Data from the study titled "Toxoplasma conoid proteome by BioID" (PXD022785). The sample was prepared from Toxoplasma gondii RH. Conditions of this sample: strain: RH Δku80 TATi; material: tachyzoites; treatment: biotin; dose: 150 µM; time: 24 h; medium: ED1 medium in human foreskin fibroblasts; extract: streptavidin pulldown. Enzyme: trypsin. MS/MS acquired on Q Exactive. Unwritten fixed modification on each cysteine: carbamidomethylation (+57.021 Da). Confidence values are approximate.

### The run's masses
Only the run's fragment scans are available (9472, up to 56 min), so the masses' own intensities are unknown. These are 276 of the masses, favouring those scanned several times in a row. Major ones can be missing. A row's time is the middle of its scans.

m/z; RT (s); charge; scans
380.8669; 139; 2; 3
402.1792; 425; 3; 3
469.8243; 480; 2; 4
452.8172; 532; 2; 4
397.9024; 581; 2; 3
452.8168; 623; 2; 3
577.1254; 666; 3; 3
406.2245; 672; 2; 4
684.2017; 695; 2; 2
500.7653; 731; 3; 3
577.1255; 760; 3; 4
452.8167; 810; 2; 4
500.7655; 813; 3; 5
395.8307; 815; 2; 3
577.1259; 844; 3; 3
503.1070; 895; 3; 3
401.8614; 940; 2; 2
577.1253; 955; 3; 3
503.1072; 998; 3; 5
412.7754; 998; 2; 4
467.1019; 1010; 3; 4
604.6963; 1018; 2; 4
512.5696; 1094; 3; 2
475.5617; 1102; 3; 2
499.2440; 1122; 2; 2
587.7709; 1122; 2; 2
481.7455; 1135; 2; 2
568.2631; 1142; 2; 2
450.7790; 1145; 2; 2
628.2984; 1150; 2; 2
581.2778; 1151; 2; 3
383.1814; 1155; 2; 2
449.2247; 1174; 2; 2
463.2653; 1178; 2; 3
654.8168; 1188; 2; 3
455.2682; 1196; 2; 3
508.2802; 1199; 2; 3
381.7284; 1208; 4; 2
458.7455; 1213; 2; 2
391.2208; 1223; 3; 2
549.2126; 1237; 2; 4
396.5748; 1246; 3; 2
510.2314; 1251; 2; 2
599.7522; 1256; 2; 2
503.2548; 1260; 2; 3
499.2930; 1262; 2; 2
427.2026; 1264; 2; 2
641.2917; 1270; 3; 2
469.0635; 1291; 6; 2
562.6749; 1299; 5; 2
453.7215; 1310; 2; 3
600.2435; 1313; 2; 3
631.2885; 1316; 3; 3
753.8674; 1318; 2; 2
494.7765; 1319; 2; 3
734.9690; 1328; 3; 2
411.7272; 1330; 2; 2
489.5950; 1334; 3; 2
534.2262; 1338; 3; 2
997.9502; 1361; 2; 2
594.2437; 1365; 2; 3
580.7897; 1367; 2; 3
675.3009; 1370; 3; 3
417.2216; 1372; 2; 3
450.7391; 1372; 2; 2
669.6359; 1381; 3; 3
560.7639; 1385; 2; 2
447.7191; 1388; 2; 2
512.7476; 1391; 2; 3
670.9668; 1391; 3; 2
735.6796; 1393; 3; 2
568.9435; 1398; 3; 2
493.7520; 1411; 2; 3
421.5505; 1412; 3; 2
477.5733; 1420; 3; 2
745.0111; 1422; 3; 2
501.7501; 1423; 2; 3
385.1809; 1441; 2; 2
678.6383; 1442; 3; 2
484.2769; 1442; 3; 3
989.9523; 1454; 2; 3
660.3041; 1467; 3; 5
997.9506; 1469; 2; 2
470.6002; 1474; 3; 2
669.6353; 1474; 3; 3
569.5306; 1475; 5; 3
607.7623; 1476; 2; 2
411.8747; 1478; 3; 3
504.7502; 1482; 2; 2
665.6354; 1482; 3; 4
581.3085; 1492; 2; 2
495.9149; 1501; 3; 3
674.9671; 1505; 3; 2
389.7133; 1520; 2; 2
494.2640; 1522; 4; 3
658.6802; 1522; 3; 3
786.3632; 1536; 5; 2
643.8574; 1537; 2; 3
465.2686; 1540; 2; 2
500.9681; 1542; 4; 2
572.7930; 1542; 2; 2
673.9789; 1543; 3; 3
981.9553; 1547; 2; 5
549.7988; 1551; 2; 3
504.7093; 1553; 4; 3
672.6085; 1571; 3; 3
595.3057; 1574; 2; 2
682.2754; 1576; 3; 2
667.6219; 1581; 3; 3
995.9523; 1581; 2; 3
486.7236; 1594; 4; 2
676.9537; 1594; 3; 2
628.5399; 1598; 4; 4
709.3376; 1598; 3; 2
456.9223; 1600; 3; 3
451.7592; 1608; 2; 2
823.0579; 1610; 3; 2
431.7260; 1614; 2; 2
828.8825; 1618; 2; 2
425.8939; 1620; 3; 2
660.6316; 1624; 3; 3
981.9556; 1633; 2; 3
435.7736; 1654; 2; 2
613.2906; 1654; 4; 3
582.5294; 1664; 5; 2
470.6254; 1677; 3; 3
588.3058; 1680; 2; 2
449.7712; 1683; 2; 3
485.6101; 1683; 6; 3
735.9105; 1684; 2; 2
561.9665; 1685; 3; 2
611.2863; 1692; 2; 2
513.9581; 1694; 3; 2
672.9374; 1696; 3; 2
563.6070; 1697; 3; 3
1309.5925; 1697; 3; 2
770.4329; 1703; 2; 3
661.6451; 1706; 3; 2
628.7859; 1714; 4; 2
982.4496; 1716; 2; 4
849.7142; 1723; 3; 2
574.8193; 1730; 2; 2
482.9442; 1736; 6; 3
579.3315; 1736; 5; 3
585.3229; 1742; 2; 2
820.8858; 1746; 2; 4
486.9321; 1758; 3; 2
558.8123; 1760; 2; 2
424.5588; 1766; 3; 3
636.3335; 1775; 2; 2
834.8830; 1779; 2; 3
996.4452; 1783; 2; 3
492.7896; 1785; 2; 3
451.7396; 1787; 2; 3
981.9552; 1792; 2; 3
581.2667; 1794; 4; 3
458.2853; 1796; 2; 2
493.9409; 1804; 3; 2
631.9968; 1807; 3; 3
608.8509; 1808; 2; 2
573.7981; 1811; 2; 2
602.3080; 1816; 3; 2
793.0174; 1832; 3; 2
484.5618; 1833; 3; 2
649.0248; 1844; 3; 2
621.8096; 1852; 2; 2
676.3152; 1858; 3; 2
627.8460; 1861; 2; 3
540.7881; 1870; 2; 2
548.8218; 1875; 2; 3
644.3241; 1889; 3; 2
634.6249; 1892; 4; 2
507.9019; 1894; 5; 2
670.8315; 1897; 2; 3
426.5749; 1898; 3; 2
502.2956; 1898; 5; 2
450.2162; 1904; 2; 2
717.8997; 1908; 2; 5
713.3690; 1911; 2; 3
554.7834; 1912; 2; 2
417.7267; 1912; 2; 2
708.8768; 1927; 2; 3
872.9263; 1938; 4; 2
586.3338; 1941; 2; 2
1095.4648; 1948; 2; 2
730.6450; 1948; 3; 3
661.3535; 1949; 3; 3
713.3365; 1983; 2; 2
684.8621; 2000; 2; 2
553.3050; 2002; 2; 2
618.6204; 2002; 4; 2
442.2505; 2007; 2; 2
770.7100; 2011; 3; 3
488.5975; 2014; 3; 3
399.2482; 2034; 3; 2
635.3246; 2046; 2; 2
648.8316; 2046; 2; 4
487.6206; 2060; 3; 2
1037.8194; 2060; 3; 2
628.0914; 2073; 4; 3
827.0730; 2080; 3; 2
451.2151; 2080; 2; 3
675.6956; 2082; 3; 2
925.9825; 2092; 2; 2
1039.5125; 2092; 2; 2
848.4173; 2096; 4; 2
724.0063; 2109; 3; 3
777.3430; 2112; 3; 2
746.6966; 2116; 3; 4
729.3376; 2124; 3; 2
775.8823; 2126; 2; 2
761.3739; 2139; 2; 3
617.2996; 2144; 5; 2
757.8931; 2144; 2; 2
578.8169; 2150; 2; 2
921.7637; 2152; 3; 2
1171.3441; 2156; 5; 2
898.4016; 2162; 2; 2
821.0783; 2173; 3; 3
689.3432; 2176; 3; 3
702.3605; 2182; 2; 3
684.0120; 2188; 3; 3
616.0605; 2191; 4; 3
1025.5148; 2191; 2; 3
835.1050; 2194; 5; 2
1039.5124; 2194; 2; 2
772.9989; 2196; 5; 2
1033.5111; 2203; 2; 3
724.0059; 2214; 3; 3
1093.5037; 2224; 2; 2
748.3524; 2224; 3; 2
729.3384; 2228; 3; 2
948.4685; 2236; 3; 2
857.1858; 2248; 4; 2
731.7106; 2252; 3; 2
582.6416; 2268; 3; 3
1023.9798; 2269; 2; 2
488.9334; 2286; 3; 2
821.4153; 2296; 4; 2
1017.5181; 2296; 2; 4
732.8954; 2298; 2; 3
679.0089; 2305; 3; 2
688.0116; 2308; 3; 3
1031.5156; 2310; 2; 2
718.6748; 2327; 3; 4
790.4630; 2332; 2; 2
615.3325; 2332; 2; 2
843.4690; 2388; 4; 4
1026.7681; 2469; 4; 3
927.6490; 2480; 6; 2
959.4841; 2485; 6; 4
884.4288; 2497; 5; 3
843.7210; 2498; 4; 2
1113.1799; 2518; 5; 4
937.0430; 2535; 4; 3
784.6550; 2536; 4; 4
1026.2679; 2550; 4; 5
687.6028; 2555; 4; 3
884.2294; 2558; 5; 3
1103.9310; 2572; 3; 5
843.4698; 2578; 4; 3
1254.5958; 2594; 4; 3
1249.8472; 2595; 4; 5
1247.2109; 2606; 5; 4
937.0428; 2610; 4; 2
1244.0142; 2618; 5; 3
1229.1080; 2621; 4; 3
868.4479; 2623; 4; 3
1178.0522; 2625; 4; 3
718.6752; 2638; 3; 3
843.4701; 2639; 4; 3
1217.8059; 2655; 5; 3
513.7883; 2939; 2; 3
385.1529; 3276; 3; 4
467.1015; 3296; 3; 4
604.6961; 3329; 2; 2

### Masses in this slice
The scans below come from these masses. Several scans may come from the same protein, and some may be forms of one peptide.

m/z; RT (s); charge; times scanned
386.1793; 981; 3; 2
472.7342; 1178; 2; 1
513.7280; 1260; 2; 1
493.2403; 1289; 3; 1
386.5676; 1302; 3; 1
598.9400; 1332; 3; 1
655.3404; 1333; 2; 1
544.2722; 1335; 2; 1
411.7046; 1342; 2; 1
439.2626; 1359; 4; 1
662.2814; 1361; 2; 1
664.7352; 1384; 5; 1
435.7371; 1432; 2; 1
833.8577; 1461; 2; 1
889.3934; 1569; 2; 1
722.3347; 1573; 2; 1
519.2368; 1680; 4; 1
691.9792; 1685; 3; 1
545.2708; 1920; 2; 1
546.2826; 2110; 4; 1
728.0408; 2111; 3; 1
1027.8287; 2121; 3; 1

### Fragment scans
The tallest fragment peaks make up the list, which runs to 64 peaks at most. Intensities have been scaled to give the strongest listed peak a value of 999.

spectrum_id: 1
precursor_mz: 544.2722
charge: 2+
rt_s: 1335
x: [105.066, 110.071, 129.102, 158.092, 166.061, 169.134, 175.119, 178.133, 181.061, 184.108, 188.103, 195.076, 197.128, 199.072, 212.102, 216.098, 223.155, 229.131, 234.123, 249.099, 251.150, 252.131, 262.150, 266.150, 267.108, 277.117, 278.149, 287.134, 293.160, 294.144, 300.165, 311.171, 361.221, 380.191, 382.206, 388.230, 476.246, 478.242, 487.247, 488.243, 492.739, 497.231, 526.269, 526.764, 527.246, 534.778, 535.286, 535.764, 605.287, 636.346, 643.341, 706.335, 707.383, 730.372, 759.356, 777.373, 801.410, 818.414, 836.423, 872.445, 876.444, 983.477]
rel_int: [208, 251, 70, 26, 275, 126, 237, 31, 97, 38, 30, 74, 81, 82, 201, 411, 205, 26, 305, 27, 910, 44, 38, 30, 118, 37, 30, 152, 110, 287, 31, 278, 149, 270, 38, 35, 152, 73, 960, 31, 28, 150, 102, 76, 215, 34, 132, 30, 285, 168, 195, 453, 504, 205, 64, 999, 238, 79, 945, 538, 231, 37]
Peak annotations: 175.119 (y1+ +R), 262.150 (y2+ +S), 361.221 (y3+ +V), 476.246 (y4+ +D), 605.287 (y5+ +E), 706.335 (y6+ +T), 777.373 (y7+ +A), 876.444 (y8+ +V), 487.247 (y9++ +P), 212.102 (b2+ +NP), 311.171 (b3+ +V), 382.206 (b4+ +A), 158.092 (y1-NH3+), 759.356 (y7-H2O+), 478.242 (y9-H2O++), 195.076 (b2-NH3+), 293.160 (b3-H2O+), 294.144 (b3-NH3+), 184.108 (a2+), 535.764 (parent-NH3++), 169.134 (internal PV-CO), 197.128 (internal PV)
Matches:
  NPVATEDVSR - near certain, 99%
From: Formin binding protein, putative (BN1205_107680, A0A125YQ81)
Apparently also in the isolation window: LHEATFAAAR (2+, m/z 543.79): 251.150 (b2+), 380.191 (b3+), 388.230 (y4+), 636.346 (y6+), 707.383 (y7+), 836.423 (y8+)

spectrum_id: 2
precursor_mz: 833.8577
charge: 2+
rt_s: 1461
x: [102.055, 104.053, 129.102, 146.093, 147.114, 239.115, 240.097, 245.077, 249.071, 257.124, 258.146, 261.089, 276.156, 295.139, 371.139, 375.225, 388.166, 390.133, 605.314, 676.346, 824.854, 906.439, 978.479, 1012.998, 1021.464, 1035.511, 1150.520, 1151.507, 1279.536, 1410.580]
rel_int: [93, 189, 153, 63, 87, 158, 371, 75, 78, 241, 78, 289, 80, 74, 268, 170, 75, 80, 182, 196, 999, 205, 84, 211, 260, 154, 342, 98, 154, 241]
Peak annotations: 147.114 (y1+ +K), 276.156 (y2+ +E), 375.225 (y3+ +V), 605.314 (y5+ +TE), 676.346 (y6+ +A), 906.439 (y8+ +TE), 1021.464 (y9+ +D), 1150.520 (y10+ +E), 1279.536 (y11+ +E), 1410.580 (y12+ +M), 257.124 (b2+ +QQ), 388.166 (b3+ +M), 129.102 (y1-H2O+), 258.146 (y2-H2O+), 239.115 (b2-H2O+), 240.097 (b2-NH3+), 371.139 (b3-NH3+), 824.854 (parent-H2O++), 245.077 (internal ED), 261.089 (internal ME), 390.133 (internal MEE), 102.055 (E immonium), 104.053 (M immonium)
Matches:
  QQMEEDTEATEVEK - near certain, 99%
From: Serine aminopeptidase S33 domain-containing protein (TGRH88_025620, A0A7J6KBG2)

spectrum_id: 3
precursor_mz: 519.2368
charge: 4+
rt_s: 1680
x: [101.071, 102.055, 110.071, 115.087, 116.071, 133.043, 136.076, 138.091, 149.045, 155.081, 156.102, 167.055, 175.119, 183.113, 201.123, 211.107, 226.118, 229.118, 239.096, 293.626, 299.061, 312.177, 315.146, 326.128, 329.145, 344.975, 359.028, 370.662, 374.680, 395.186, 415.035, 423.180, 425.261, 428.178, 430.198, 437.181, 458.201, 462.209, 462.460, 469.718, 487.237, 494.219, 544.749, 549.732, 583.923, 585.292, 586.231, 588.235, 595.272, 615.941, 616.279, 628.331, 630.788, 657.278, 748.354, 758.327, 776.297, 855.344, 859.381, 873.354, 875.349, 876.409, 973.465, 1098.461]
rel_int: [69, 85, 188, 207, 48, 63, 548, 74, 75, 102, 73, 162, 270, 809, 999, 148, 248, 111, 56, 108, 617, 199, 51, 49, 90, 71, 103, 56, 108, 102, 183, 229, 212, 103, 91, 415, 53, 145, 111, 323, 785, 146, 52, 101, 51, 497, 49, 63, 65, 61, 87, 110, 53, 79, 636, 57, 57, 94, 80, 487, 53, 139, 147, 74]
Peak annotations: 175.119 (y1+ +R), 312.177 (y2+ +H), 425.261 (y3+ +L), 585.292 (y4+ +C), 748.354 (y5+ +Y), 374.680 (y5++), 876.409 (y6+ +Q), 973.465 (y7+ +P), 487.237 (y7++), 544.749 (y8++ +D), 595.272 (y9++ +T), 630.788 (y10++ +A), 615.941 (y15+++), 462.209 (y15++++), 229.118 (b2+ +EV), 859.381 (y6-NH3+), 430.198 (y6-NH3++), 211.107 (b2-H2O+), 102.055 (a1+), 201.123 (a2+), 155.081 (internal PG), 226.118 (internal PQ), 326.128 (internal GMH), 423.180 (internal PGMH), 437.181 (internal YCL), 657.278 (internal PGMHYA), 101.071 (Q immonium), 110.071 (H immonium), 133.043 (C(cam) immonium), 136.076 (Y immonium), 462.460 (y15++++ isotope), 616.279 (y15+++ isotope)
Matches:
  EVPGMHYATDPQYCLHR - near certain, 99%
From: Serine aminopeptidase S33 domain-containing protein (TGRH88_025620, A0A7J6KBG2)

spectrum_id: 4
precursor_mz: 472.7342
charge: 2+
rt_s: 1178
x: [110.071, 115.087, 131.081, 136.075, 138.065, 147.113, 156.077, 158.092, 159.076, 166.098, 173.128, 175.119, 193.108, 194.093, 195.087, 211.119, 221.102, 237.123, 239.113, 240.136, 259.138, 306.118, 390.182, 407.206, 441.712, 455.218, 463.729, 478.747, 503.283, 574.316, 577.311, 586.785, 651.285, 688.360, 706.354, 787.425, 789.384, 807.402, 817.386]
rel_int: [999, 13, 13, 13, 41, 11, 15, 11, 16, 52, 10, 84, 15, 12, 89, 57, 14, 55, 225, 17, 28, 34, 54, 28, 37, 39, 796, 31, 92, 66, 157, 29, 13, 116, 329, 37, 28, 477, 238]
Peak annotations: 175.119 (y1+ +R), 407.206 (y3+ +MT), 577.311 (y5+ +GI), 706.354 (y6+ +E), 807.402 (y7+ +T), 239.113 (b2+ +HT), 158.092 (y1-NH3+), 259.138 (y2-NH3+), 390.182 (y3-NH3+), 789.384 (y7-H2O+), 221.102 (b2-H2O+), 651.285 (b6-H2O+), 211.119 (a2+), 463.729 (parent-H2O++), 110.071 (H immonium)
Matches:
  HTEGIMTR - near certain, 99%
From: Serine aminopeptidase S33 domain-containing protein (TGRH88_025620, A0A7J6KBG2)
Apparently also in the isolation window: GTVNAPTASK (2+, m/z 473.25): 147.113 (y1+), 159.076 (b2+), 503.283 (y5+), 574.316 (y6+), 688.360 (y7+), 787.425 (y8+)

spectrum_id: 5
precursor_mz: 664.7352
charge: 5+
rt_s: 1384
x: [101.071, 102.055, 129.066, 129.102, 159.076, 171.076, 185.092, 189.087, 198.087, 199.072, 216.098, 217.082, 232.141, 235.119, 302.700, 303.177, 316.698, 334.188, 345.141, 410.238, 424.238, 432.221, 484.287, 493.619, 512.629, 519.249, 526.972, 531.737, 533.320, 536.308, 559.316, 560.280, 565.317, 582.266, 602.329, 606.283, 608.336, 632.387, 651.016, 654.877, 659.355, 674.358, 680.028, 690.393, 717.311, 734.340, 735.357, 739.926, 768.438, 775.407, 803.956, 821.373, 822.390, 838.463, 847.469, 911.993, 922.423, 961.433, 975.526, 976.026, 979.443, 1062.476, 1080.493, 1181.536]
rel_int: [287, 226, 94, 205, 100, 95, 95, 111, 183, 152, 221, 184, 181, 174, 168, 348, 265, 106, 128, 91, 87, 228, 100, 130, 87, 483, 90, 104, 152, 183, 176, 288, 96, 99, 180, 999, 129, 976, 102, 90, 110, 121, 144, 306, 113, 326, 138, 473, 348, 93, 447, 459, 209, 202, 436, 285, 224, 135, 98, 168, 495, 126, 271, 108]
Peak annotations: 232.141 (y2+ +GR), 303.177 (y3+ +A), 432.221 (y4+ +E), 519.249 (y5+ +S), 606.283 (y6+ +S), 734.340 (y7+ +Q), 821.373 (y8+ +S), 922.423 (y9+ +T), 979.443 (y10+ +G), 1080.493 (y11+ +T), 1181.536 (y12+ +T), 533.320 (b5+), 632.387 (b6+ +V), 316.698 (b6++), 654.877 (b13++), 690.393 (b14++ +A), 739.926 (b15++ +V), 493.619 (b15+++), 768.438 (b16++ +G), 512.629 (b16+++), 803.956 (b17++ +A), 536.308 (b17+++), 847.469 (b18++ +S), 565.317 (b18+++), 911.993 (b19++ +E), 608.336 (b19+++), 976.026 (b20++ +Q), 651.016 (b20+++), 680.028 (b21+++ +S), 717.311 (y7-NH3+), 961.433 (y10-H2O+), 1062.476 (y11-H2O+), 582.266 (y12-H2O++), 838.463 (b18-H2O++), 129.066 (internal GA), 159.076 (internal AS), 171.076 (internal ST-H2O), 189.087 (internal ST), 198.087 (internal QS-H2O), 199.072 (internal SE-H2O), 216.098 (internal QS), 217.082 (internal SE), 235.119 (internal PH), 334.188 (internal PHV), 345.141 (internal SEQ), 101.071 (Q immonium), 102.055 (E immonium)
Matches:
  LGKPHVPPAKPADAVGASEQSTTTGTSQSSEAGR - near certain, 99%
From: Serine aminopeptidase S33 domain-containing protein (TGRH88_025620, A0A7J6KBG2)

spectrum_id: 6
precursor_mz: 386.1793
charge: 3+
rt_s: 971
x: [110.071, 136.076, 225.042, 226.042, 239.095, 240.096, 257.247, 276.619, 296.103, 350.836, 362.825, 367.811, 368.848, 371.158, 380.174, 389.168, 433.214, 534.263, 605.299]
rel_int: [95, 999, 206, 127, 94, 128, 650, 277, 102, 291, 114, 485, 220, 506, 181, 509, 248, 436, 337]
Peak annotations: 433.214 (y4+), 534.263 (y5+ +T), 605.299 (y6+ +A), 389.168 (b3+ +HNH), 276.619 (b4++ +Y), 371.158 (b3-H2O+), 380.174 (parent-H2O+++), 110.071 (H immonium), 136.076 (Y immonium)
Matches:
  HNHYATGSNR - very likely, 90%
From: Ribosomal protein L34, putative (BN1205_068510, B9PMZ3)

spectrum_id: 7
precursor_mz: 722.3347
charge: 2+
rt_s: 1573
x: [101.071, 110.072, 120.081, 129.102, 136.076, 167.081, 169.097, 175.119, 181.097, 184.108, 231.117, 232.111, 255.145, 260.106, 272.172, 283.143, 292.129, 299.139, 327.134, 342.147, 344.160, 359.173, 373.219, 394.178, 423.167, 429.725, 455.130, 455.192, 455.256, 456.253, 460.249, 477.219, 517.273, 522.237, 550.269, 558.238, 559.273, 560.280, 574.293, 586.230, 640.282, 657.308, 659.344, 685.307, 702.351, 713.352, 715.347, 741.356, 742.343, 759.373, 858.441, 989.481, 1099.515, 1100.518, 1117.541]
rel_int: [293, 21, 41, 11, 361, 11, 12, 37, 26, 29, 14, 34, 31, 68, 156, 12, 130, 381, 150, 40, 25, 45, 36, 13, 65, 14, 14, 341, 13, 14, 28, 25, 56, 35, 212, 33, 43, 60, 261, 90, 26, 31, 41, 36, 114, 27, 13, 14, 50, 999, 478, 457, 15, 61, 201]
Peak annotations: 175.119 (y1+ +R), 272.172 (y2+ +P), 373.219 (y3+ +T), 460.249 (y4+ +S), 517.273 (y5+ +G), 574.293 (y6+ +G), 702.351 (y7+ +Q), 759.373 (y8+ +G), 858.441 (y9+ +V), 429.725 (y9++), 989.481 (y10+ +M), 1117.541 (y11+ +Q), 559.273 (y11++), 327.134 (b2+ +YY), 455.192 (b3+ +Q), 586.230 (b4+ +M), 255.145 (y2-NH3+), 741.356 (y8-H2O+), 742.343 (y8-NH3+), 1100.518 (y11-NH3+), 550.269 (y11-H2O++), 299.139 (a2+), 558.238 (a4+), 231.117 (internal MV), 232.111 (internal QM-CO), 260.106 (internal QM), 292.129 (internal YQ), 359.173 (internal QMV), 423.167 (internal YQM), 522.237 (internal YQMV), 101.071 (Q immonium), 136.076 (Y immonium)
Matches:
  YYQMVGQGGSTPR - near certain, 99%
From: Formin binding protein, putative (BN1205_107680, A0A125YQ81)

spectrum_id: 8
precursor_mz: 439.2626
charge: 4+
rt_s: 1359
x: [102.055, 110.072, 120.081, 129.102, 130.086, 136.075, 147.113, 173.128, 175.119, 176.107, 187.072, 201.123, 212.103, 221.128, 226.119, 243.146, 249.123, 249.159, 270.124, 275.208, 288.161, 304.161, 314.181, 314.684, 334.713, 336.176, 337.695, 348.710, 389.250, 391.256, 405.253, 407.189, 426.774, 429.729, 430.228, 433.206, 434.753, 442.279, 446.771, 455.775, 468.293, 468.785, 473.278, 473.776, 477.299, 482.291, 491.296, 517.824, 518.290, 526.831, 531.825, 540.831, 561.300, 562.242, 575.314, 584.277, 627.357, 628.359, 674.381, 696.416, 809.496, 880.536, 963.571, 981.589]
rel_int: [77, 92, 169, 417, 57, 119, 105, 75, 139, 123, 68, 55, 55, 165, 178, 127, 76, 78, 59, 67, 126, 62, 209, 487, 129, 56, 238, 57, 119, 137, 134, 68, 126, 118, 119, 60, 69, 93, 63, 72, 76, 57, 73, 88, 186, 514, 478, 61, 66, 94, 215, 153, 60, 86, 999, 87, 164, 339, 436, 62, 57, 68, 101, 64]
Peak annotations: 147.113 (y1+ +K), 275.208 (y2+ +K), 389.250 (y3+ +N), 518.290 (y4+ +E), 575.314 (y5+ +G), 288.161 (y5++), 674.381 (y6+ +V), 337.695 (y6++), 696.416 (b6+), 348.710 (b6++), 809.496 (b7+ +L), 405.253 (b7++), 880.536 (b8+ +A), 981.589 (b9+ +T), 491.296 (b9++), 540.831 (b10++ +V), 129.102 (y1-H2O+), 130.086 (y1-NH3+), 963.571 (b9-H2O+), 482.291 (b9-H2O++), 531.825 (b10-H2O++), 173.128 (internal TV-CO), 187.072 (internal GE), 201.123 (internal TV), 212.103 (internal PN), 243.146 (internal NK), 102.055 (E immonium)
Matches:
  TKRPNVLATVVGENKK - near certain, 99%
From: Serine aminopeptidase S33 domain-containing protein (TGRH88_025620, A0A7J6KBG2)

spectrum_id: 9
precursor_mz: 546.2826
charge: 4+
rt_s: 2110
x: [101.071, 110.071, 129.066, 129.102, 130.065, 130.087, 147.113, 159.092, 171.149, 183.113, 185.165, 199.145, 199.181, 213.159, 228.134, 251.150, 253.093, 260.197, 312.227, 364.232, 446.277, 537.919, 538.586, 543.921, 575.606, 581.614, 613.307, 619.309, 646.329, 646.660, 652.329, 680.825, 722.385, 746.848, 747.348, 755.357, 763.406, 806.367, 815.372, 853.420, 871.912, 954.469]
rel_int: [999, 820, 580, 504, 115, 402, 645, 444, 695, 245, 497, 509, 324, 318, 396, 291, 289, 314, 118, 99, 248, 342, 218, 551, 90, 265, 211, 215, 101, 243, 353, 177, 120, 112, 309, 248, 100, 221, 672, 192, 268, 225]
Peak annotations: 147.113 (y1+ +K), 260.197 (y2+ +L), 446.277 (y3+ +W), 722.385 (y5+ +FE), 853.420 (y6+ +M), 954.469 (y7+ +T), 746.848 (y12++), 815.372 (y13++ +H), 543.921 (y13+++), 871.912 (y14++ +L), 581.614 (y14+++), 619.309 (y15+++ +L), 652.329 (y16+++ +V), 129.066 (b2+ +GA), 228.134 (b3+ +V), 129.102 (y1-H2O+), 130.087 (y1-NH3+), 680.825 (y11-NH3++), 806.367 (y13-H2O++), 101.071 (a2+), 171.149 (internal VV-CO), 185.165 (internal VL-CO), 199.145 (internal VV), 213.159 (internal VL), 251.150 (internal LH), 253.093 (internal HD), 312.227 (internal VVL), 364.232 (internal LLH), 110.071 (H immonium), 159.092 (W immonium)
Matches:
  GAVVLLHDQGTHTMFEWLK - near certain, 99%
From: Serine aminopeptidase S33 domain-containing protein (TGRH88_025620, A0A7J6KBG2)

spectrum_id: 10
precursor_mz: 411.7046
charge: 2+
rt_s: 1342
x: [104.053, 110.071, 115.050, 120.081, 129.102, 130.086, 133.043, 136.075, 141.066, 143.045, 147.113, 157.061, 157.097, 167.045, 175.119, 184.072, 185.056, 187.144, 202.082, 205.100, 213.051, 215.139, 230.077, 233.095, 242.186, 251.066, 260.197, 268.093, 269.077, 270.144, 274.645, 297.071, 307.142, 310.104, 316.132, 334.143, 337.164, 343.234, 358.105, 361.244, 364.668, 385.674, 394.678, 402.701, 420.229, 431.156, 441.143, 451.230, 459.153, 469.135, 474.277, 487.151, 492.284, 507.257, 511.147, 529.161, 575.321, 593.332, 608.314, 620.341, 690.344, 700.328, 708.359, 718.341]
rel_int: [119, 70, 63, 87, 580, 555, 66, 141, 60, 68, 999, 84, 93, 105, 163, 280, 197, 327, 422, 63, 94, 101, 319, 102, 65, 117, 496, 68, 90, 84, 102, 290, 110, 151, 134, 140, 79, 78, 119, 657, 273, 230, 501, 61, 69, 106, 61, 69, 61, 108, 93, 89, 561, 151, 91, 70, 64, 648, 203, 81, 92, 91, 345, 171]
Peak annotations: 147.113 (y1+ +K), 260.197 (y2+ +I), 361.244 (y3+ +T), 492.284 (y4+ +M), 593.332 (y5+ +T), 708.359 (y6+ +D), 230.077 (b2+ +ND), 129.102 (y1-H2O+), 130.086 (y1-NH3+), 242.186 (y2-H2O+), 343.234 (y3-H2O+), 474.277 (y4-H2O+), 575.321 (y5-H2O+), 690.344 (y6-H2O+), 213.051 (b2-NH3+), 202.082 (a2+), 402.701 (parent-H2O++), 187.144 (internal TI-CO), 205.100 (internal TM-CO), 215.139 (internal TI), 233.095 (internal TM), 316.132 (internal TMT-H2O), 334.143 (internal TMT), 104.053 (M immonium)
Matches:
  NDTMTIK - near certain, 99%
From: Serine aminopeptidase S33 domain-containing protein (TGRH88_025620, A0A7J6KBG2)

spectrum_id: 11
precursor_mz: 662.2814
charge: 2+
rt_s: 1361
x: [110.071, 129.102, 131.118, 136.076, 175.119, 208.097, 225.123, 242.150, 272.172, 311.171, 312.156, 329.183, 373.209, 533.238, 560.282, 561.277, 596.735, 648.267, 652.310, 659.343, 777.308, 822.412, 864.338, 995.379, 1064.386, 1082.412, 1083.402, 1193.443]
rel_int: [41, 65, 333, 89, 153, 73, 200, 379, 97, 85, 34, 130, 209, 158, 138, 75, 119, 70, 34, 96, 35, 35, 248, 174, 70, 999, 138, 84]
Peak annotations: 373.209 (y3+ +PEK), 533.238 (y4+ +C), 648.267 (y5+ +D), 777.308 (y6+ +E), 864.338 (y7+ +S), 995.379 (y8+ +M), 1082.412 (y9+ +S), 242.150 (b2+ +LQ), 329.183 (b3+ +S), 129.102 (y1-H2O+), 1193.443 (y10-NH3+), 596.735 (y10-H2O++), 225.123 (b2-NH3+), 311.171 (b3-H2O+), 312.156 (b3-NH3+)
Matches:
  LQSMSEDCPEK - near certain, 99%
From: Signal recognition particle subunit SRP72 (BN1205_055460, V4Z883)

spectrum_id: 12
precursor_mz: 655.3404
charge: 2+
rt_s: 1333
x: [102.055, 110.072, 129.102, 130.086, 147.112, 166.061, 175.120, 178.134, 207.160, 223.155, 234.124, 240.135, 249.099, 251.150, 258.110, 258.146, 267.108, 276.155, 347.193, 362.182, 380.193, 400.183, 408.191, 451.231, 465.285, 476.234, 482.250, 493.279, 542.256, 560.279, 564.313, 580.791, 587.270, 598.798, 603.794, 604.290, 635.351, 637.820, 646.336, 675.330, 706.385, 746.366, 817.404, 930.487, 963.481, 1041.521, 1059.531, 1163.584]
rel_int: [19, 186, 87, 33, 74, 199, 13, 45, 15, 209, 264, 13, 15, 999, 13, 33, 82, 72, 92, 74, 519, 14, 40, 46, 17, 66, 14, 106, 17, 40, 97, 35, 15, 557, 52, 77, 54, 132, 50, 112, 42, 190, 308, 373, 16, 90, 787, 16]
Peak annotations: 147.112 (y1+ +K), 276.155 (y2+ +E), 347.193 (y3+ +A), 476.234 (y4+ +E), 604.290 (y5+ +Q), 675.330 (y6+ +A), 746.366 (y7+ +A), 817.404 (y8+ +A), 930.487 (y9+ +L), 1059.531 (y10+ +E), 598.798 (y11++ +H), 251.150 (b2+ +LH), 380.193 (b3+ +E), 493.279 (b4+ +L), 564.313 (b5+ +A), 635.351 (b6+ +A), 706.385 (b7+ +A), 963.481 (b9+ +QE), 482.250 (b9++), 129.102 (y1-H2O+), 130.086 (y1-NH3+), 258.146 (y2-H2O+), 587.270 (y5-NH3+), 1041.521 (y10-H2O+), 362.182 (b3-H2O+), 223.155 (a2+), 465.285 (a4+), 646.336 (parent-H2O++), 249.099 (internal HE-H2O), 258.110 (internal QE), 267.108 (internal HE), 400.183 (internal AAQE), 451.231 (internal HELA), 102.055 (E immonium), 110.072 (H immonium)
Matches:
  LHELAAAQEAEK - near certain, 99%
From: Serine aminopeptidase S33 domain-containing protein (TGRH88_025620, A0A7J6KBG2)

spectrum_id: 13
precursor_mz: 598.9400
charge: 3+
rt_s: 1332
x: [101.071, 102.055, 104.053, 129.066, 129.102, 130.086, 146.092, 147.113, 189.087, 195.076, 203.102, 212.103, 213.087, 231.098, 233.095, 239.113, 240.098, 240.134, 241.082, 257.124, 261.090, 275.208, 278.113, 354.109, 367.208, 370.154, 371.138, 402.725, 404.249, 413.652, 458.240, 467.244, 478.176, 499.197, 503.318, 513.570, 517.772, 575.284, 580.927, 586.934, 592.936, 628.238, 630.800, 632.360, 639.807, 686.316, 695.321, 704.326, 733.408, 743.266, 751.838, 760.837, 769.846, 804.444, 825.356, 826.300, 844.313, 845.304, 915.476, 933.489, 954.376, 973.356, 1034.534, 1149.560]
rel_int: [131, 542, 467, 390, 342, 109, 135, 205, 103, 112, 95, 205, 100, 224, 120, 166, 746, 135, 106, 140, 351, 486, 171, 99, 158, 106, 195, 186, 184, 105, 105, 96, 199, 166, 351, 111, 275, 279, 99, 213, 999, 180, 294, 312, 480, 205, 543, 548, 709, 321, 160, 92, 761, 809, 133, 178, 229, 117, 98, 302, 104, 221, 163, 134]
Against scan 2, the neutral mass is about 128.10 Da heavier. Recurring here: that scan's b2+ and y1+. Moved by the same mass: scan 2's y2+ to 404.249 (y3+ here), y3+ to 503.318 (y4+ here), y5+ to 733.408 (y6+ here), y6+ to 804.444 (y7+ here), y8+ to 1034.534 (y9+ here).
Peak annotations: 147.113 (y1+ +K), 275.208 (y2+ +K), 404.249 (y3+ +E), 503.318 (y4+ +V), 632.360 (y5+ +E), 733.408 (y6+ +T), 367.208 (y6++), 804.444 (y7+ +A), 402.725 (y7++), 933.489 (y8+ +E), 467.244 (y8++), 1034.534 (y9+ +T), 517.772 (y9++), 1149.560 (y10+ +D), 575.284 (y10++), 639.807 (y11++ +E), 704.326 (y12++ +E), 769.846 (y13++ +M), 513.570 (y13+++), 257.124 (b2+ +QQ), 129.102 (y1-H2O+), 130.086 (y1-NH3+), 915.476 (y8-H2O+), 458.240 (y8-H2O++), 630.800 (y11-H2O++), 695.321 (y12-H2O++), 760.837 (y13-H2O++), 825.356 (y14-NH3++), 239.113 (b2-H2O+), 240.098 (b2-NH3+), 370.154 (b3-H2O+), 371.138 (b3-NH3+), 499.197 (b4-H2O+), 628.238 (b5-H2O+), 743.266 (b6-H2O+), 844.313 (b7-H2O+), 845.304 (b7-NH3+), 973.356 (b8-H2O+), 101.071 (a1+), 592.936 (parent-H2O+++), 203.102 (internal TE-CO), 213.087 (internal TE-H2O), 231.098 (internal TE), 233.095 (internal ME-CO), 261.090 (internal ME), 102.055 (E immonium), 104.053 (M immonium)
Matches:
  QQMEEDTEATEVEKK - near certain, 99%
From: Serine aminopeptidase S33 domain-containing protein (TGRH88_025620, A0A7J6KBG2)

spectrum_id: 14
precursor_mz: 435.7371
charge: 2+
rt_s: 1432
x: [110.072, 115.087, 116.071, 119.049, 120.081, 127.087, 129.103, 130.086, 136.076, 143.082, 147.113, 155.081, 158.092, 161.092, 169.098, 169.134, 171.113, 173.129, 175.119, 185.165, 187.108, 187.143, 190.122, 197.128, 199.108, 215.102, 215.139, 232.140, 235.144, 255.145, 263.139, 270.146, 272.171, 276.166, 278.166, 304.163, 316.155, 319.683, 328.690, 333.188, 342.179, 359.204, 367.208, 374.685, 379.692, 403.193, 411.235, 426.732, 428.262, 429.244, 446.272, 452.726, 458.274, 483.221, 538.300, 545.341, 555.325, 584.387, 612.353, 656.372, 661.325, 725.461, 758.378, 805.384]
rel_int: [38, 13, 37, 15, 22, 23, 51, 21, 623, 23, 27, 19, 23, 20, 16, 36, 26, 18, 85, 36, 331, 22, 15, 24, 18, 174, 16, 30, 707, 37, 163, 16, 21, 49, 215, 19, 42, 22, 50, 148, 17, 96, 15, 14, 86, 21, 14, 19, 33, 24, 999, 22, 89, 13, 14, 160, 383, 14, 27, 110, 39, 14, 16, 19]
Peak annotations: 175.119 (y1+ +R), 272.171 (y2+ +P), 359.204 (y3+ +S), 458.274 (y4+ +V), 555.325 (y5+ +P), 278.166 (y5++), 656.372 (y6+ +T), 328.690 (y6++), 215.102 (b2+ +DV), 158.092 (y1-NH3+), 255.145 (y2-NH3+), 342.179 (y3-NH3+), 538.300 (y5-NH3+), 319.683 (y6-H2O++), 187.108 (a2+), 426.732 (parent-H2O++)
Matches:
  DVTPVSPR - near certain, 99%
From: Serine aminopeptidase S33 domain-containing protein (TGRH88_025620, A0A7J6KBG2)

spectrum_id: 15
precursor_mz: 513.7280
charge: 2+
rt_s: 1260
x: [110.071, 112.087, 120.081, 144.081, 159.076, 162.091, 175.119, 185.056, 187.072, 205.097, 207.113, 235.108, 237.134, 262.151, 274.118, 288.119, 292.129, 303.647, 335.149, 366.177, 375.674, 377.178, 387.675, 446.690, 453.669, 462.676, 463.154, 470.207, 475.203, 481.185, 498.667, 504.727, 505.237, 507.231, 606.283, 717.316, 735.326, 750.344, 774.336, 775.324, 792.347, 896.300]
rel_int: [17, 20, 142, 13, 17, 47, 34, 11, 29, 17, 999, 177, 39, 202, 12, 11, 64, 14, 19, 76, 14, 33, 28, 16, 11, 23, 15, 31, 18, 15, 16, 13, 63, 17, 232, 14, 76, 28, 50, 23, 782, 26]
Peak annotations: 175.119 (y1+ +R), 262.151 (y2+ +S), 377.178 (y3+ +D), 505.237 (y4+ +Q), 606.283 (y5+ +T), 303.647 (y5++), 735.326 (y6+ +E), 792.347 (y7+ +G), 470.207 (y8++ +F), 235.108 (b2+ +SF), 292.129 (b3+ +G), 717.316 (y6-H2O+), 774.336 (y7-H2O+), 775.324 (y7-NH3+), 387.675 (y7-H2O++), 274.118 (b3-H2O+), 207.113 (a2+), 504.727 (parent-H2O++), 159.076 (internal GE-CO), 187.072 (internal GE), 205.097 (internal FG), 288.119 (internal GET), 112.087 (R-NH3 immonium), 120.081 (F immonium)
Matches:
  SFGETQDSR - near certain, 99%
From: Serine aminopeptidase S33 domain-containing protein (TGRH88_025620, A0A7J6KBG2)

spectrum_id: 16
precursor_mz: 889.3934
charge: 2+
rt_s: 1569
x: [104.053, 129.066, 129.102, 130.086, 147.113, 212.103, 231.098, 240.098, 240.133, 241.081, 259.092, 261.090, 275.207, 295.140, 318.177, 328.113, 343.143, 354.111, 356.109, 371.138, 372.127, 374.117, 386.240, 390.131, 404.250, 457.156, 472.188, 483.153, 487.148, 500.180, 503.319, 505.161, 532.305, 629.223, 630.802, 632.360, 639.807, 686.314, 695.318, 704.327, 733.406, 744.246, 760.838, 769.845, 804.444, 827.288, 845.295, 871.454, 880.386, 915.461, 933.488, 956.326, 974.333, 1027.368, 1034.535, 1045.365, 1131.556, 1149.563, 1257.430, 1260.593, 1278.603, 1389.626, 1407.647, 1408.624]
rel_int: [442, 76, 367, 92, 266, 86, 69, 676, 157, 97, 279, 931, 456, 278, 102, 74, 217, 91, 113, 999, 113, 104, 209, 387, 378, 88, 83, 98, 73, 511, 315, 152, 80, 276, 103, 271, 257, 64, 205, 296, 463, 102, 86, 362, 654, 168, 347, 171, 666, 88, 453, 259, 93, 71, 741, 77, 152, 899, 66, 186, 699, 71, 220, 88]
Against scan 13, the neutral mass is about 17.03 Da lighter. Recurring here: scan 13's y6+, y7+, y8+, y9+, y10+, y11++, y12++ and y13++. Shifted by that mass: scan 13's b2+ to 240.098.
Peak annotations: 147.113 (y1+ +K), 275.207 (y2+ +K), 404.250 (y3+ +E), 503.319 (y4+ +V), 632.360 (y5+ +E), 733.406 (y6+ +T), 804.444 (y7+ +A), 933.488 (y8+ +E), 1034.535 (y9+ +T), 1149.563 (y10+ +D), 1278.603 (y11+ +E), 639.807 (y11++), 1407.647 (y12+ +E), 704.327 (y12++), 769.845 (y13++ +M), 240.098 (b2+ +[-17.0265]-QQ), 371.138 (b3+ +M), 500.180 (b4+ +E), 629.223 (b5+ +E), 744.246 (b6+ +D), 845.295 (b7+ +T), 974.333 (b8+ +E), 129.102 (y1-H2O+), 130.086 (y1-NH3+), 386.240 (y3-H2O+), 1131.556 (y10-H2O+), 1260.593 (y11-H2O+), 630.802 (y11-H2O++), 1389.626 (y12-H2O+), 695.318 (y12-H2O++), 760.838 (y13-H2O++), 354.111 (b3-NH3+), 483.153 (b4-NH3+), 827.288 (b7-H2O+), 956.326 (b8-H2O+), 1027.368 (b9-H2O+), 212.103 (a2+), 343.143 (a3+), 472.188 (a4+), 880.386 (parent-H2O++), 231.098 (internal TE), 241.081 (internal EE-H2O), 259.092 (internal EE), 261.090 (internal ME), 356.109 (internal EED-H2O), 374.117 (internal EED), 390.131 (internal MEE), 505.161 (internal MEED), 104.053 (M immonium)
Matches:
  [-17.0265]-QQMEEDTEATEVEKK - near certain, 99%
From: Serine aminopeptidase S33 domain-containing protein (TGRH88_025620, A0A7J6KBG2)

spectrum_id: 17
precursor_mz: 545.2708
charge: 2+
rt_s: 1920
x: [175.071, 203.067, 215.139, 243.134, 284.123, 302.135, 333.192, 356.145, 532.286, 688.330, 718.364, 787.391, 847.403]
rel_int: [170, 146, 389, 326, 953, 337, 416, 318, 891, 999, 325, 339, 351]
Peak annotations: 532.286 (y4+), 718.364 (y5+ +W), 847.403 (y6+ +E), 243.134 (b2+ +LE), 215.139 (a2+)
Matches:
  LEEWPYPR - very likely, 90%
From: Serine aminopeptidase S33 domain-containing protein (TGRH88_025620, A0A7J6KBG2)

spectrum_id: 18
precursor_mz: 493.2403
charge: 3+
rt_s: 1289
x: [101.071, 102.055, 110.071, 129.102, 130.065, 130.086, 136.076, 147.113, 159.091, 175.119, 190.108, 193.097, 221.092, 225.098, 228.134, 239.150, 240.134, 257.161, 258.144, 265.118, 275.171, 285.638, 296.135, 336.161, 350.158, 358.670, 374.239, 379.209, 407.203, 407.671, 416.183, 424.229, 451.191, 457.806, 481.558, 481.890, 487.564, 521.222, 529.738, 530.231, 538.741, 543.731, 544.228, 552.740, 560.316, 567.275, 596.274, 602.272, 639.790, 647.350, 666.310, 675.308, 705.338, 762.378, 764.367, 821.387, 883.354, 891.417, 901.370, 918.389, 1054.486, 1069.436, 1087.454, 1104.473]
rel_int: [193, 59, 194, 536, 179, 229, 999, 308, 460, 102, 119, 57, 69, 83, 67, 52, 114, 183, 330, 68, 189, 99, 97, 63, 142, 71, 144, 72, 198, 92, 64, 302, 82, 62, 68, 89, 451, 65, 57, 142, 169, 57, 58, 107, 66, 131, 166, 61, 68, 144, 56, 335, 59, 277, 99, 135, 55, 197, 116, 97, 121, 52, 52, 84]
Peak annotations: 147.113 (y1+ +K), 275.171 (y2+ +Q), 374.239 (y3+ +V), 560.316 (y4+ +W), 647.350 (y5+ +S), 762.378 (y6+ +D), 891.417 (y7+ +E), 1054.486 (y8+ +Y), 596.274 (y9++ +H), 639.790 (y10++ +S), 675.308 (y11++ +A), 424.229 (b4+), 358.670 (b6++ +YE), 416.183 (b7++ +D), 918.389 (b8+ +S), 1104.473 (b9+ +W), 552.740 (b9++), 602.272 (b10++ +V), 666.310 (b11++ +Q), 129.102 (y1-H2O+), 130.086 (y1-NH3+), 257.161 (y2-H2O+), 258.144 (y2-NH3+), 407.203 (b4-NH3+), 285.638 (b5-NH3++), 350.158 (b6-NH3++), 407.671 (b7-NH3++), 901.370 (b8-NH3+), 451.191 (b8-NH3++), 1087.454 (b9-NH3+), 543.731 (b9-H2O++), 544.228 (b9-NH3++), 487.564 (parent-NH3+++), 225.098 (internal SH), 228.134 (internal VQ), 296.135 (internal ASH), 101.071 (Q immonium), 102.055 (E immonium), 110.071 (H immonium), 136.076 (Y immonium), 159.091 (W immonium)
Matches:
  KASHYEDSWVQK - near certain, 99%
From: Serine aminopeptidase S33 domain-containing protein (TGRH88_025620, A0A7J6KBG2)

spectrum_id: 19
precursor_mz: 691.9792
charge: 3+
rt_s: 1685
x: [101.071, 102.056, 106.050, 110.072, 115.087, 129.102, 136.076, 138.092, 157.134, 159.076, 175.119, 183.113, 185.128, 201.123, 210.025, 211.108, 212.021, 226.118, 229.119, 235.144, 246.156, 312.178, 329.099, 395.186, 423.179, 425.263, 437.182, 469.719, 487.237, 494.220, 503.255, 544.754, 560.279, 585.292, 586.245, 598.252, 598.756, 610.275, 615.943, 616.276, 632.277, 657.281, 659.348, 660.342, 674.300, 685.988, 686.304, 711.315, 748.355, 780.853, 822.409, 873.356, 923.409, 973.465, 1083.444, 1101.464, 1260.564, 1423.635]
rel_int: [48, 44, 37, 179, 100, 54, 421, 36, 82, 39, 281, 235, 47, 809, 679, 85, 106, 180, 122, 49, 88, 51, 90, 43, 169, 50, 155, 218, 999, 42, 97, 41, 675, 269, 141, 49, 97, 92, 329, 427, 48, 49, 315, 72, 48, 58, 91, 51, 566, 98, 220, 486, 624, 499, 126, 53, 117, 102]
The same neutral mass as scan 3, in a different charge state and at about the same time. The peaks in common include that scan's y2+, y3+, y4+, y5+, y7+, y7++, y8++ and y15+++.
Peak annotations: 175.119 (y1+ +R), 312.178 (y2+ +H), 425.263 (y3+ +L), 585.292 (y4+ +C), 748.355 (y5+ +Y), 973.465 (y7+ +PQ), 487.237 (y7++), 544.754 (y8++ +D), 1260.564 (y10+ +AT), 1423.635 (y11+ +Y), 780.853 (y12++ +H), 923.409 (y15++ +PGM), 615.943 (y15+++), 229.119 (b2+ +EV), 1101.464 (b10+), 211.108 (b2-H2O+), 1083.444 (b10-H2O+), 102.056 (a1+), 201.123 (a2+), 686.304 (parent-NH3+++), 226.118 (internal PQ), 423.179 (internal PGMH), 437.182 (internal YCL), 586.245 (internal PGMHY), 657.281 (internal PGMHYA), 101.071 (Q immonium), 110.072 (H immonium), 136.076 (Y immonium), 616.276 (y15+++ isotope)
Matches:
  EVPGMHYATDPQYCLHR - near certain, 99%
From: Serine aminopeptidase S33 domain-containing protein (TGRH88_025620, A0A7J6KBG2)

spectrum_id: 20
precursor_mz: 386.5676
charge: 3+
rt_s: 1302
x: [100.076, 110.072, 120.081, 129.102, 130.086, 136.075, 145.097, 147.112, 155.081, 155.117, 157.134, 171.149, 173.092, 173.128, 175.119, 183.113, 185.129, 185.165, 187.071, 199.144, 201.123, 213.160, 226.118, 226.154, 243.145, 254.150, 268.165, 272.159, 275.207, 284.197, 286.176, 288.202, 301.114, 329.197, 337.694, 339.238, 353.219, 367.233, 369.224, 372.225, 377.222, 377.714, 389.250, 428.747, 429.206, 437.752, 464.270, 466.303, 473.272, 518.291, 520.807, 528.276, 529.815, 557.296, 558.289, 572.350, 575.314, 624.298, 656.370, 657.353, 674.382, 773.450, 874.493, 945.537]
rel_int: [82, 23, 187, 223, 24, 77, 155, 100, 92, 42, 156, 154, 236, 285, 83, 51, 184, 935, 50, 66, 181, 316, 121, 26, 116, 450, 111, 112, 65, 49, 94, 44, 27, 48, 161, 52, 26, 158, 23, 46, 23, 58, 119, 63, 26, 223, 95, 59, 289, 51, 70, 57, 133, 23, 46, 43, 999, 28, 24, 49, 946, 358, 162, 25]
Against scan 8, the neutral mass is about 596.34 Da lighter. Recurring here: scan 8's y1+, y2+, y3+, y4+, y5+, y6+ and y6++. Shifted by that mass: that scan's b7+ to 213.160 (b2+ here), b8+ to 284.197 (b3+ here).
Peak annotations: 147.112 (y1+ +K), 275.207 (y2+ +K), 389.250 (y3+ +N), 518.291 (y4+ +E), 575.314 (y5+ +G), 674.382 (y6+ +V), 337.694 (y6++), 773.450 (y7+ +V), 874.493 (y8+ +T), 437.752 (y8++), 945.537 (y9+ +A), 473.272 (y9++), 529.815 (y10++ +L), 213.160 (b2+ +VL), 284.197 (b3+ +A), 129.102 (y1-H2O+), 130.086 (y1-NH3+), 372.225 (y3-NH3+), 558.289 (y5-NH3+), 656.370 (y6-H2O+), 657.353 (y6-NH3+), 428.747 (y8-H2O++), 464.270 (y9-H2O++), 520.807 (y10-H2O++), 367.233 (b4-H2O+), 466.303 (b5-H2O+), 185.165 (a2+), 145.097 (internal AT-CO), 155.081 (internal AT-H2O), 157.134 (internal LA-CO), 171.149 (internal VV-CO), 173.092 (internal AT), 173.128 (internal TV-CO), 183.113 (internal TV-H2O), 185.129 (internal LA), 187.071 (internal GE), 199.144 (internal VV), 201.123 (internal TV), 243.145 (internal NK), 254.150 (internal ATV-H2O), 268.165 (internal LAT-H2O), 272.159 (internal ATV), 286.176 (internal LAT), 301.114 (internal GEN), 429.206 (internal GENK)
Matches:
  VLATVVGENKK - near certain, 99%
From: Serine aminopeptidase S33 domain-containing protein (TGRH88_025620, A0A7J6KBG2)

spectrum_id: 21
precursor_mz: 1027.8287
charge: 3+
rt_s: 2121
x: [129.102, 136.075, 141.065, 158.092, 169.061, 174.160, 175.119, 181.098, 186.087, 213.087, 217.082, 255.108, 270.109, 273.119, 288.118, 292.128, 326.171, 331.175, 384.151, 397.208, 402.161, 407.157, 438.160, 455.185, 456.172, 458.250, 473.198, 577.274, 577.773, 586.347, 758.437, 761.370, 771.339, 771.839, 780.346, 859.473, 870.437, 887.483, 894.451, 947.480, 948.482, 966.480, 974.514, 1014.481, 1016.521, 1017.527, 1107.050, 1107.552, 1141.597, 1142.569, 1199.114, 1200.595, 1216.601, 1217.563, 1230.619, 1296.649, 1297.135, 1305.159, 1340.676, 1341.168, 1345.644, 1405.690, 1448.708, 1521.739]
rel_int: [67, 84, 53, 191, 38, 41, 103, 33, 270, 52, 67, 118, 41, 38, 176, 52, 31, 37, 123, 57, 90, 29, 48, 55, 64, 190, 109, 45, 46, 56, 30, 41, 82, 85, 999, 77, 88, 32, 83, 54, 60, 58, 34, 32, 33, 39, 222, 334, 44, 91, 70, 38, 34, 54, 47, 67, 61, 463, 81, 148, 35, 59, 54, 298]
Peak annotations: 175.119 (y1+ +R), 458.250 (y3+ +PW), 586.347 (y4+ +K), 859.473 (y7+ +SSV), 1216.601 (y10+ +NQD), 1345.644 (y11+ +E), 1107.050 (y18++), 1142.569 (y19++ +A), 1199.114 (y20++ +L), 1305.159 (y22++ +PD), 1340.676 (y23++ +A), 1448.708 (y25++ +SE), 186.087 (b2+ +NA), 273.119 (b3+ +S), 402.161 (b4+ +E), 473.198 (b5+ +A), 1296.649 (y22-NH3++), 169.061 (b2-NH3+), 255.108 (b3-H2O+), 384.151 (b4-H2O+), 455.185 (b5-H2O+), 456.172 (b5-NH3+), 780.346 (b8-H2O+), 158.092 (a2+), 213.087 (internal PD), 217.082 (internal SE), 270.109 (internal ASE-H2O), 288.118 (internal ASE), 326.171 (internal PDL), 397.208 (internal APDL), 1107.552 (y18++ isotope), 1341.168 (y23++ isotope)
Matches:
  NASEAPDLAPWLKDEVENQDSSVKPWR - very likely, 90%
From: Serine aminopeptidase S33 domain-containing protein (TGRH88_025620, A0A7J6KBG2)

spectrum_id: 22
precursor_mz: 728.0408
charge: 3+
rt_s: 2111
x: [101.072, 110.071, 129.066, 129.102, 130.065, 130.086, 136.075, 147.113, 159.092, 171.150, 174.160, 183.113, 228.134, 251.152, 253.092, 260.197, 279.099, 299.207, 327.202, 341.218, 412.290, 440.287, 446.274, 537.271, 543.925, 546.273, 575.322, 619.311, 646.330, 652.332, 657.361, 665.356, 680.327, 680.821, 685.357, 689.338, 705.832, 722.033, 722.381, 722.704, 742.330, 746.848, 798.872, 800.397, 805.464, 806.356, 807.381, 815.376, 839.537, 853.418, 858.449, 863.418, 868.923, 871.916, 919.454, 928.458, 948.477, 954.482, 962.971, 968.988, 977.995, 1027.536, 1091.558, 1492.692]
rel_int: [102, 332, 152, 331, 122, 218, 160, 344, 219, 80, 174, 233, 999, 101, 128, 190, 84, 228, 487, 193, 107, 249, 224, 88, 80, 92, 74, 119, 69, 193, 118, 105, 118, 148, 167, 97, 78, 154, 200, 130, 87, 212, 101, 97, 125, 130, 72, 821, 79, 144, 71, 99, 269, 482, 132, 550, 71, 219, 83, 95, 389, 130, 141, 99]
Same neutral mass as scan 9, in a different charge state and at about the same time. Recurring here: that scan's y3+, y5+, y6+, y7+, y12++, y13++, y14++ and y16+++.
Peak annotations: 147.113 (y1+ +K), 260.197 (y2+ +L), 446.274 (y3+ +W), 575.322 (y4+ +E), 722.381 (y5+ +F), 853.418 (y6+ +M), 954.482 (y7+ +T), 546.273 (y8++ +H), 689.338 (y11++ +QGT), 1492.692 (y12+ +D), 746.848 (y12++), 815.376 (y13++ +H), 871.916 (y14++ +L), 928.458 (y15++ +L), 977.995 (y16++ +V), 652.332 (y16+++), 1027.536 (y17++ +V), 685.357 (y17+++), 129.066 (b2+ +GA), 228.134 (b3+ +V), 327.202 (b4+ +V), 440.287 (b5+ +L), 805.464 (b8+ +LHD), 665.356 (b13++), 868.923 (b16++ +MFE), 129.102 (y1-H2O+), 130.086 (y1-NH3+), 537.271 (y8-H2O++), 680.327 (y11-H2O++), 680.821 (y11-NH3++), 806.356 (y13-H2O++), 863.418 (y14-NH3++), 919.454 (y15-H2O++), 968.988 (y16-H2O++), 101.072 (a2+), 299.207 (a4+), 412.290 (a5+), 722.033 (parent-H2O+++), 1091.558 (parent++), 251.152 (internal LH), 253.092 (internal HD), 110.071 (H immonium), 159.092 (W immonium)
Matches:
  GAVVLLHDQGTHTMFEWLK - near certain, 99%
From: Serine aminopeptidase S33 domain-containing protein (TGRH88_025620, A0A7J6KBG2)

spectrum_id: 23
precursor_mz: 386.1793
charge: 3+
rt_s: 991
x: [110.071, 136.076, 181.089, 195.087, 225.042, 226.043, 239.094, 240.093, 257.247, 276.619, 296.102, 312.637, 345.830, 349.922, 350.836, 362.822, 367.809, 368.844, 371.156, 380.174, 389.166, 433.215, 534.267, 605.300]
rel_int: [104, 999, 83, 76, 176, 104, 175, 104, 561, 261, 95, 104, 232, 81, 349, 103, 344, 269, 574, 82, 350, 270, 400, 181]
Same precursor as scan 6 and at about the same time. Recurring here: that scan's b3+, b4++, y4+, y5+ and y6+.
Peak annotations: 433.215 (y4+), 534.267 (y5+ +T), 605.300 (y6+ +A), 389.166 (b3+ +HNH), 195.087 (b3++), 276.619 (b4++ +Y), 371.156 (b3-H2O+), 380.174 (parent-H2O+++), 110.071 (H immonium), 136.076 (Y immonium)
Matches:
  HNHYATGSNR - very likely, 90%
From: Ribosomal protein L34, putative (BN1205_068510, B9PMZ3)

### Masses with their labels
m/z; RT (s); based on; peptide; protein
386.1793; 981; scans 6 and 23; HNHYATGSNR; Ribosomal protein L34, putative (B9PMZ3)
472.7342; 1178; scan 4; HTEGIMTR; Serine aminopeptidase S33 domain-containing protein (A0A7J6KBG2)
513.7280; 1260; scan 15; SFGETQDSR; Serine aminopeptidase S33 domain-containing protein (A0A7J6KBG2)
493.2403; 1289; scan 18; KASHYEDSWVQK; Serine aminopeptidase S33 domain-containing protein (A0A7J6KBG2)
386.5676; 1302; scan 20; VLATVVGENKK; Serine aminopeptidase S33 domain-containing protein (A0A7J6KBG2)
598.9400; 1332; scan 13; QQMEEDTEATEVEKK; Serine aminopeptidase S33 domain-containing protein (A0A7J6KBG2)
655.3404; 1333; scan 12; LHELAAAQEAEK; Serine aminopeptidase S33 domain-containing protein (A0A7J6KBG2)
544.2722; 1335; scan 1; NPVATEDVSR; Formin binding protein, putative (A0A125YQ81)
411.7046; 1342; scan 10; NDTMTIK; Serine aminopeptidase S33 domain-containing protein (A0A7J6KBG2)
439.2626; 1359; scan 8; TKRPNVLATVVGENKK; Serine aminopeptidase S33 domain-containing protein (A0A7J6KBG2)
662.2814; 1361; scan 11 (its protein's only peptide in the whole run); LQSMSEDCPEK; Signal recognition particle subunit SRP72 (V4Z883) (rests on one peptide)
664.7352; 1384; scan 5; LGKPHVPPAKPADAVGASEQSTTTGTSQSSEAGR; Serine aminopeptidase S33 domain-containing protein (A0A7J6KBG2)
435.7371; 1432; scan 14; DVTPVSPR; Serine aminopeptidase S33 domain-containing protein (A0A7J6KBG2)
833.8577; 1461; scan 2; QQMEEDTEATEVEK; Serine aminopeptidase S33 domain-containing protein (A0A7J6KBG2)
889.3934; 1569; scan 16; [-17.0265]-QQMEEDTEATEVEKK; Serine aminopeptidase S33 domain-containing protein (A0A7J6KBG2)
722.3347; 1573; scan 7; YYQMVGQGGSTPR; Formin binding protein, putative (A0A125YQ81)
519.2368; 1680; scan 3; EVPGMHYATDPQYCLHR; Serine aminopeptidase S33 domain-containing protein (A0A7J6KBG2)
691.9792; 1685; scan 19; EVPGMHYATDPQYCLHR; Serine aminopeptidase S33 domain-containing protein (A0A7J6KBG2)
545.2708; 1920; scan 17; LEEWPYPR; Serine aminopeptidase S33 domain-containing protein (A0A7J6KBG2)
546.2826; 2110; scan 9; GAVVLLHDQGTHTMFEWLK; Serine aminopeptidase S33 domain-containing protein (A0A7J6KBG2)
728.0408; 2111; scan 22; GAVVLLHDQGTHTMFEWLK; Serine aminopeptidase S33 domain-containing protein (A0A7J6KBG2)
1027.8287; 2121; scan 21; NASEAPDLAPWLKDEVENQDSSVKPWR; Serine aminopeptidase S33 domain-containing protein (A0A7J6KBG2)

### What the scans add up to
- Scans 1 and 7: 2 peptides of Formin binding protein, putative (BN1205_107680, A0A125YQ81). These scans cover residues 429-441 and 529-538 of its 675 residues.
- Scans 2, 3, 4, 5, 8, 9, 10, 12, 13, 14, 15, 16, 17, 18, 19, 20, 21 and 22: 15 peptides of Serine aminopeptidase S33 domain-containing protein (TGRH88_025620, A0A7J6KBG2). These scans cover residues 6-13, 34-41, 82-100, 111-125, 132-143, 223-273, 321-328, 367-373, 428-482 and 619-627 of its 955 residues.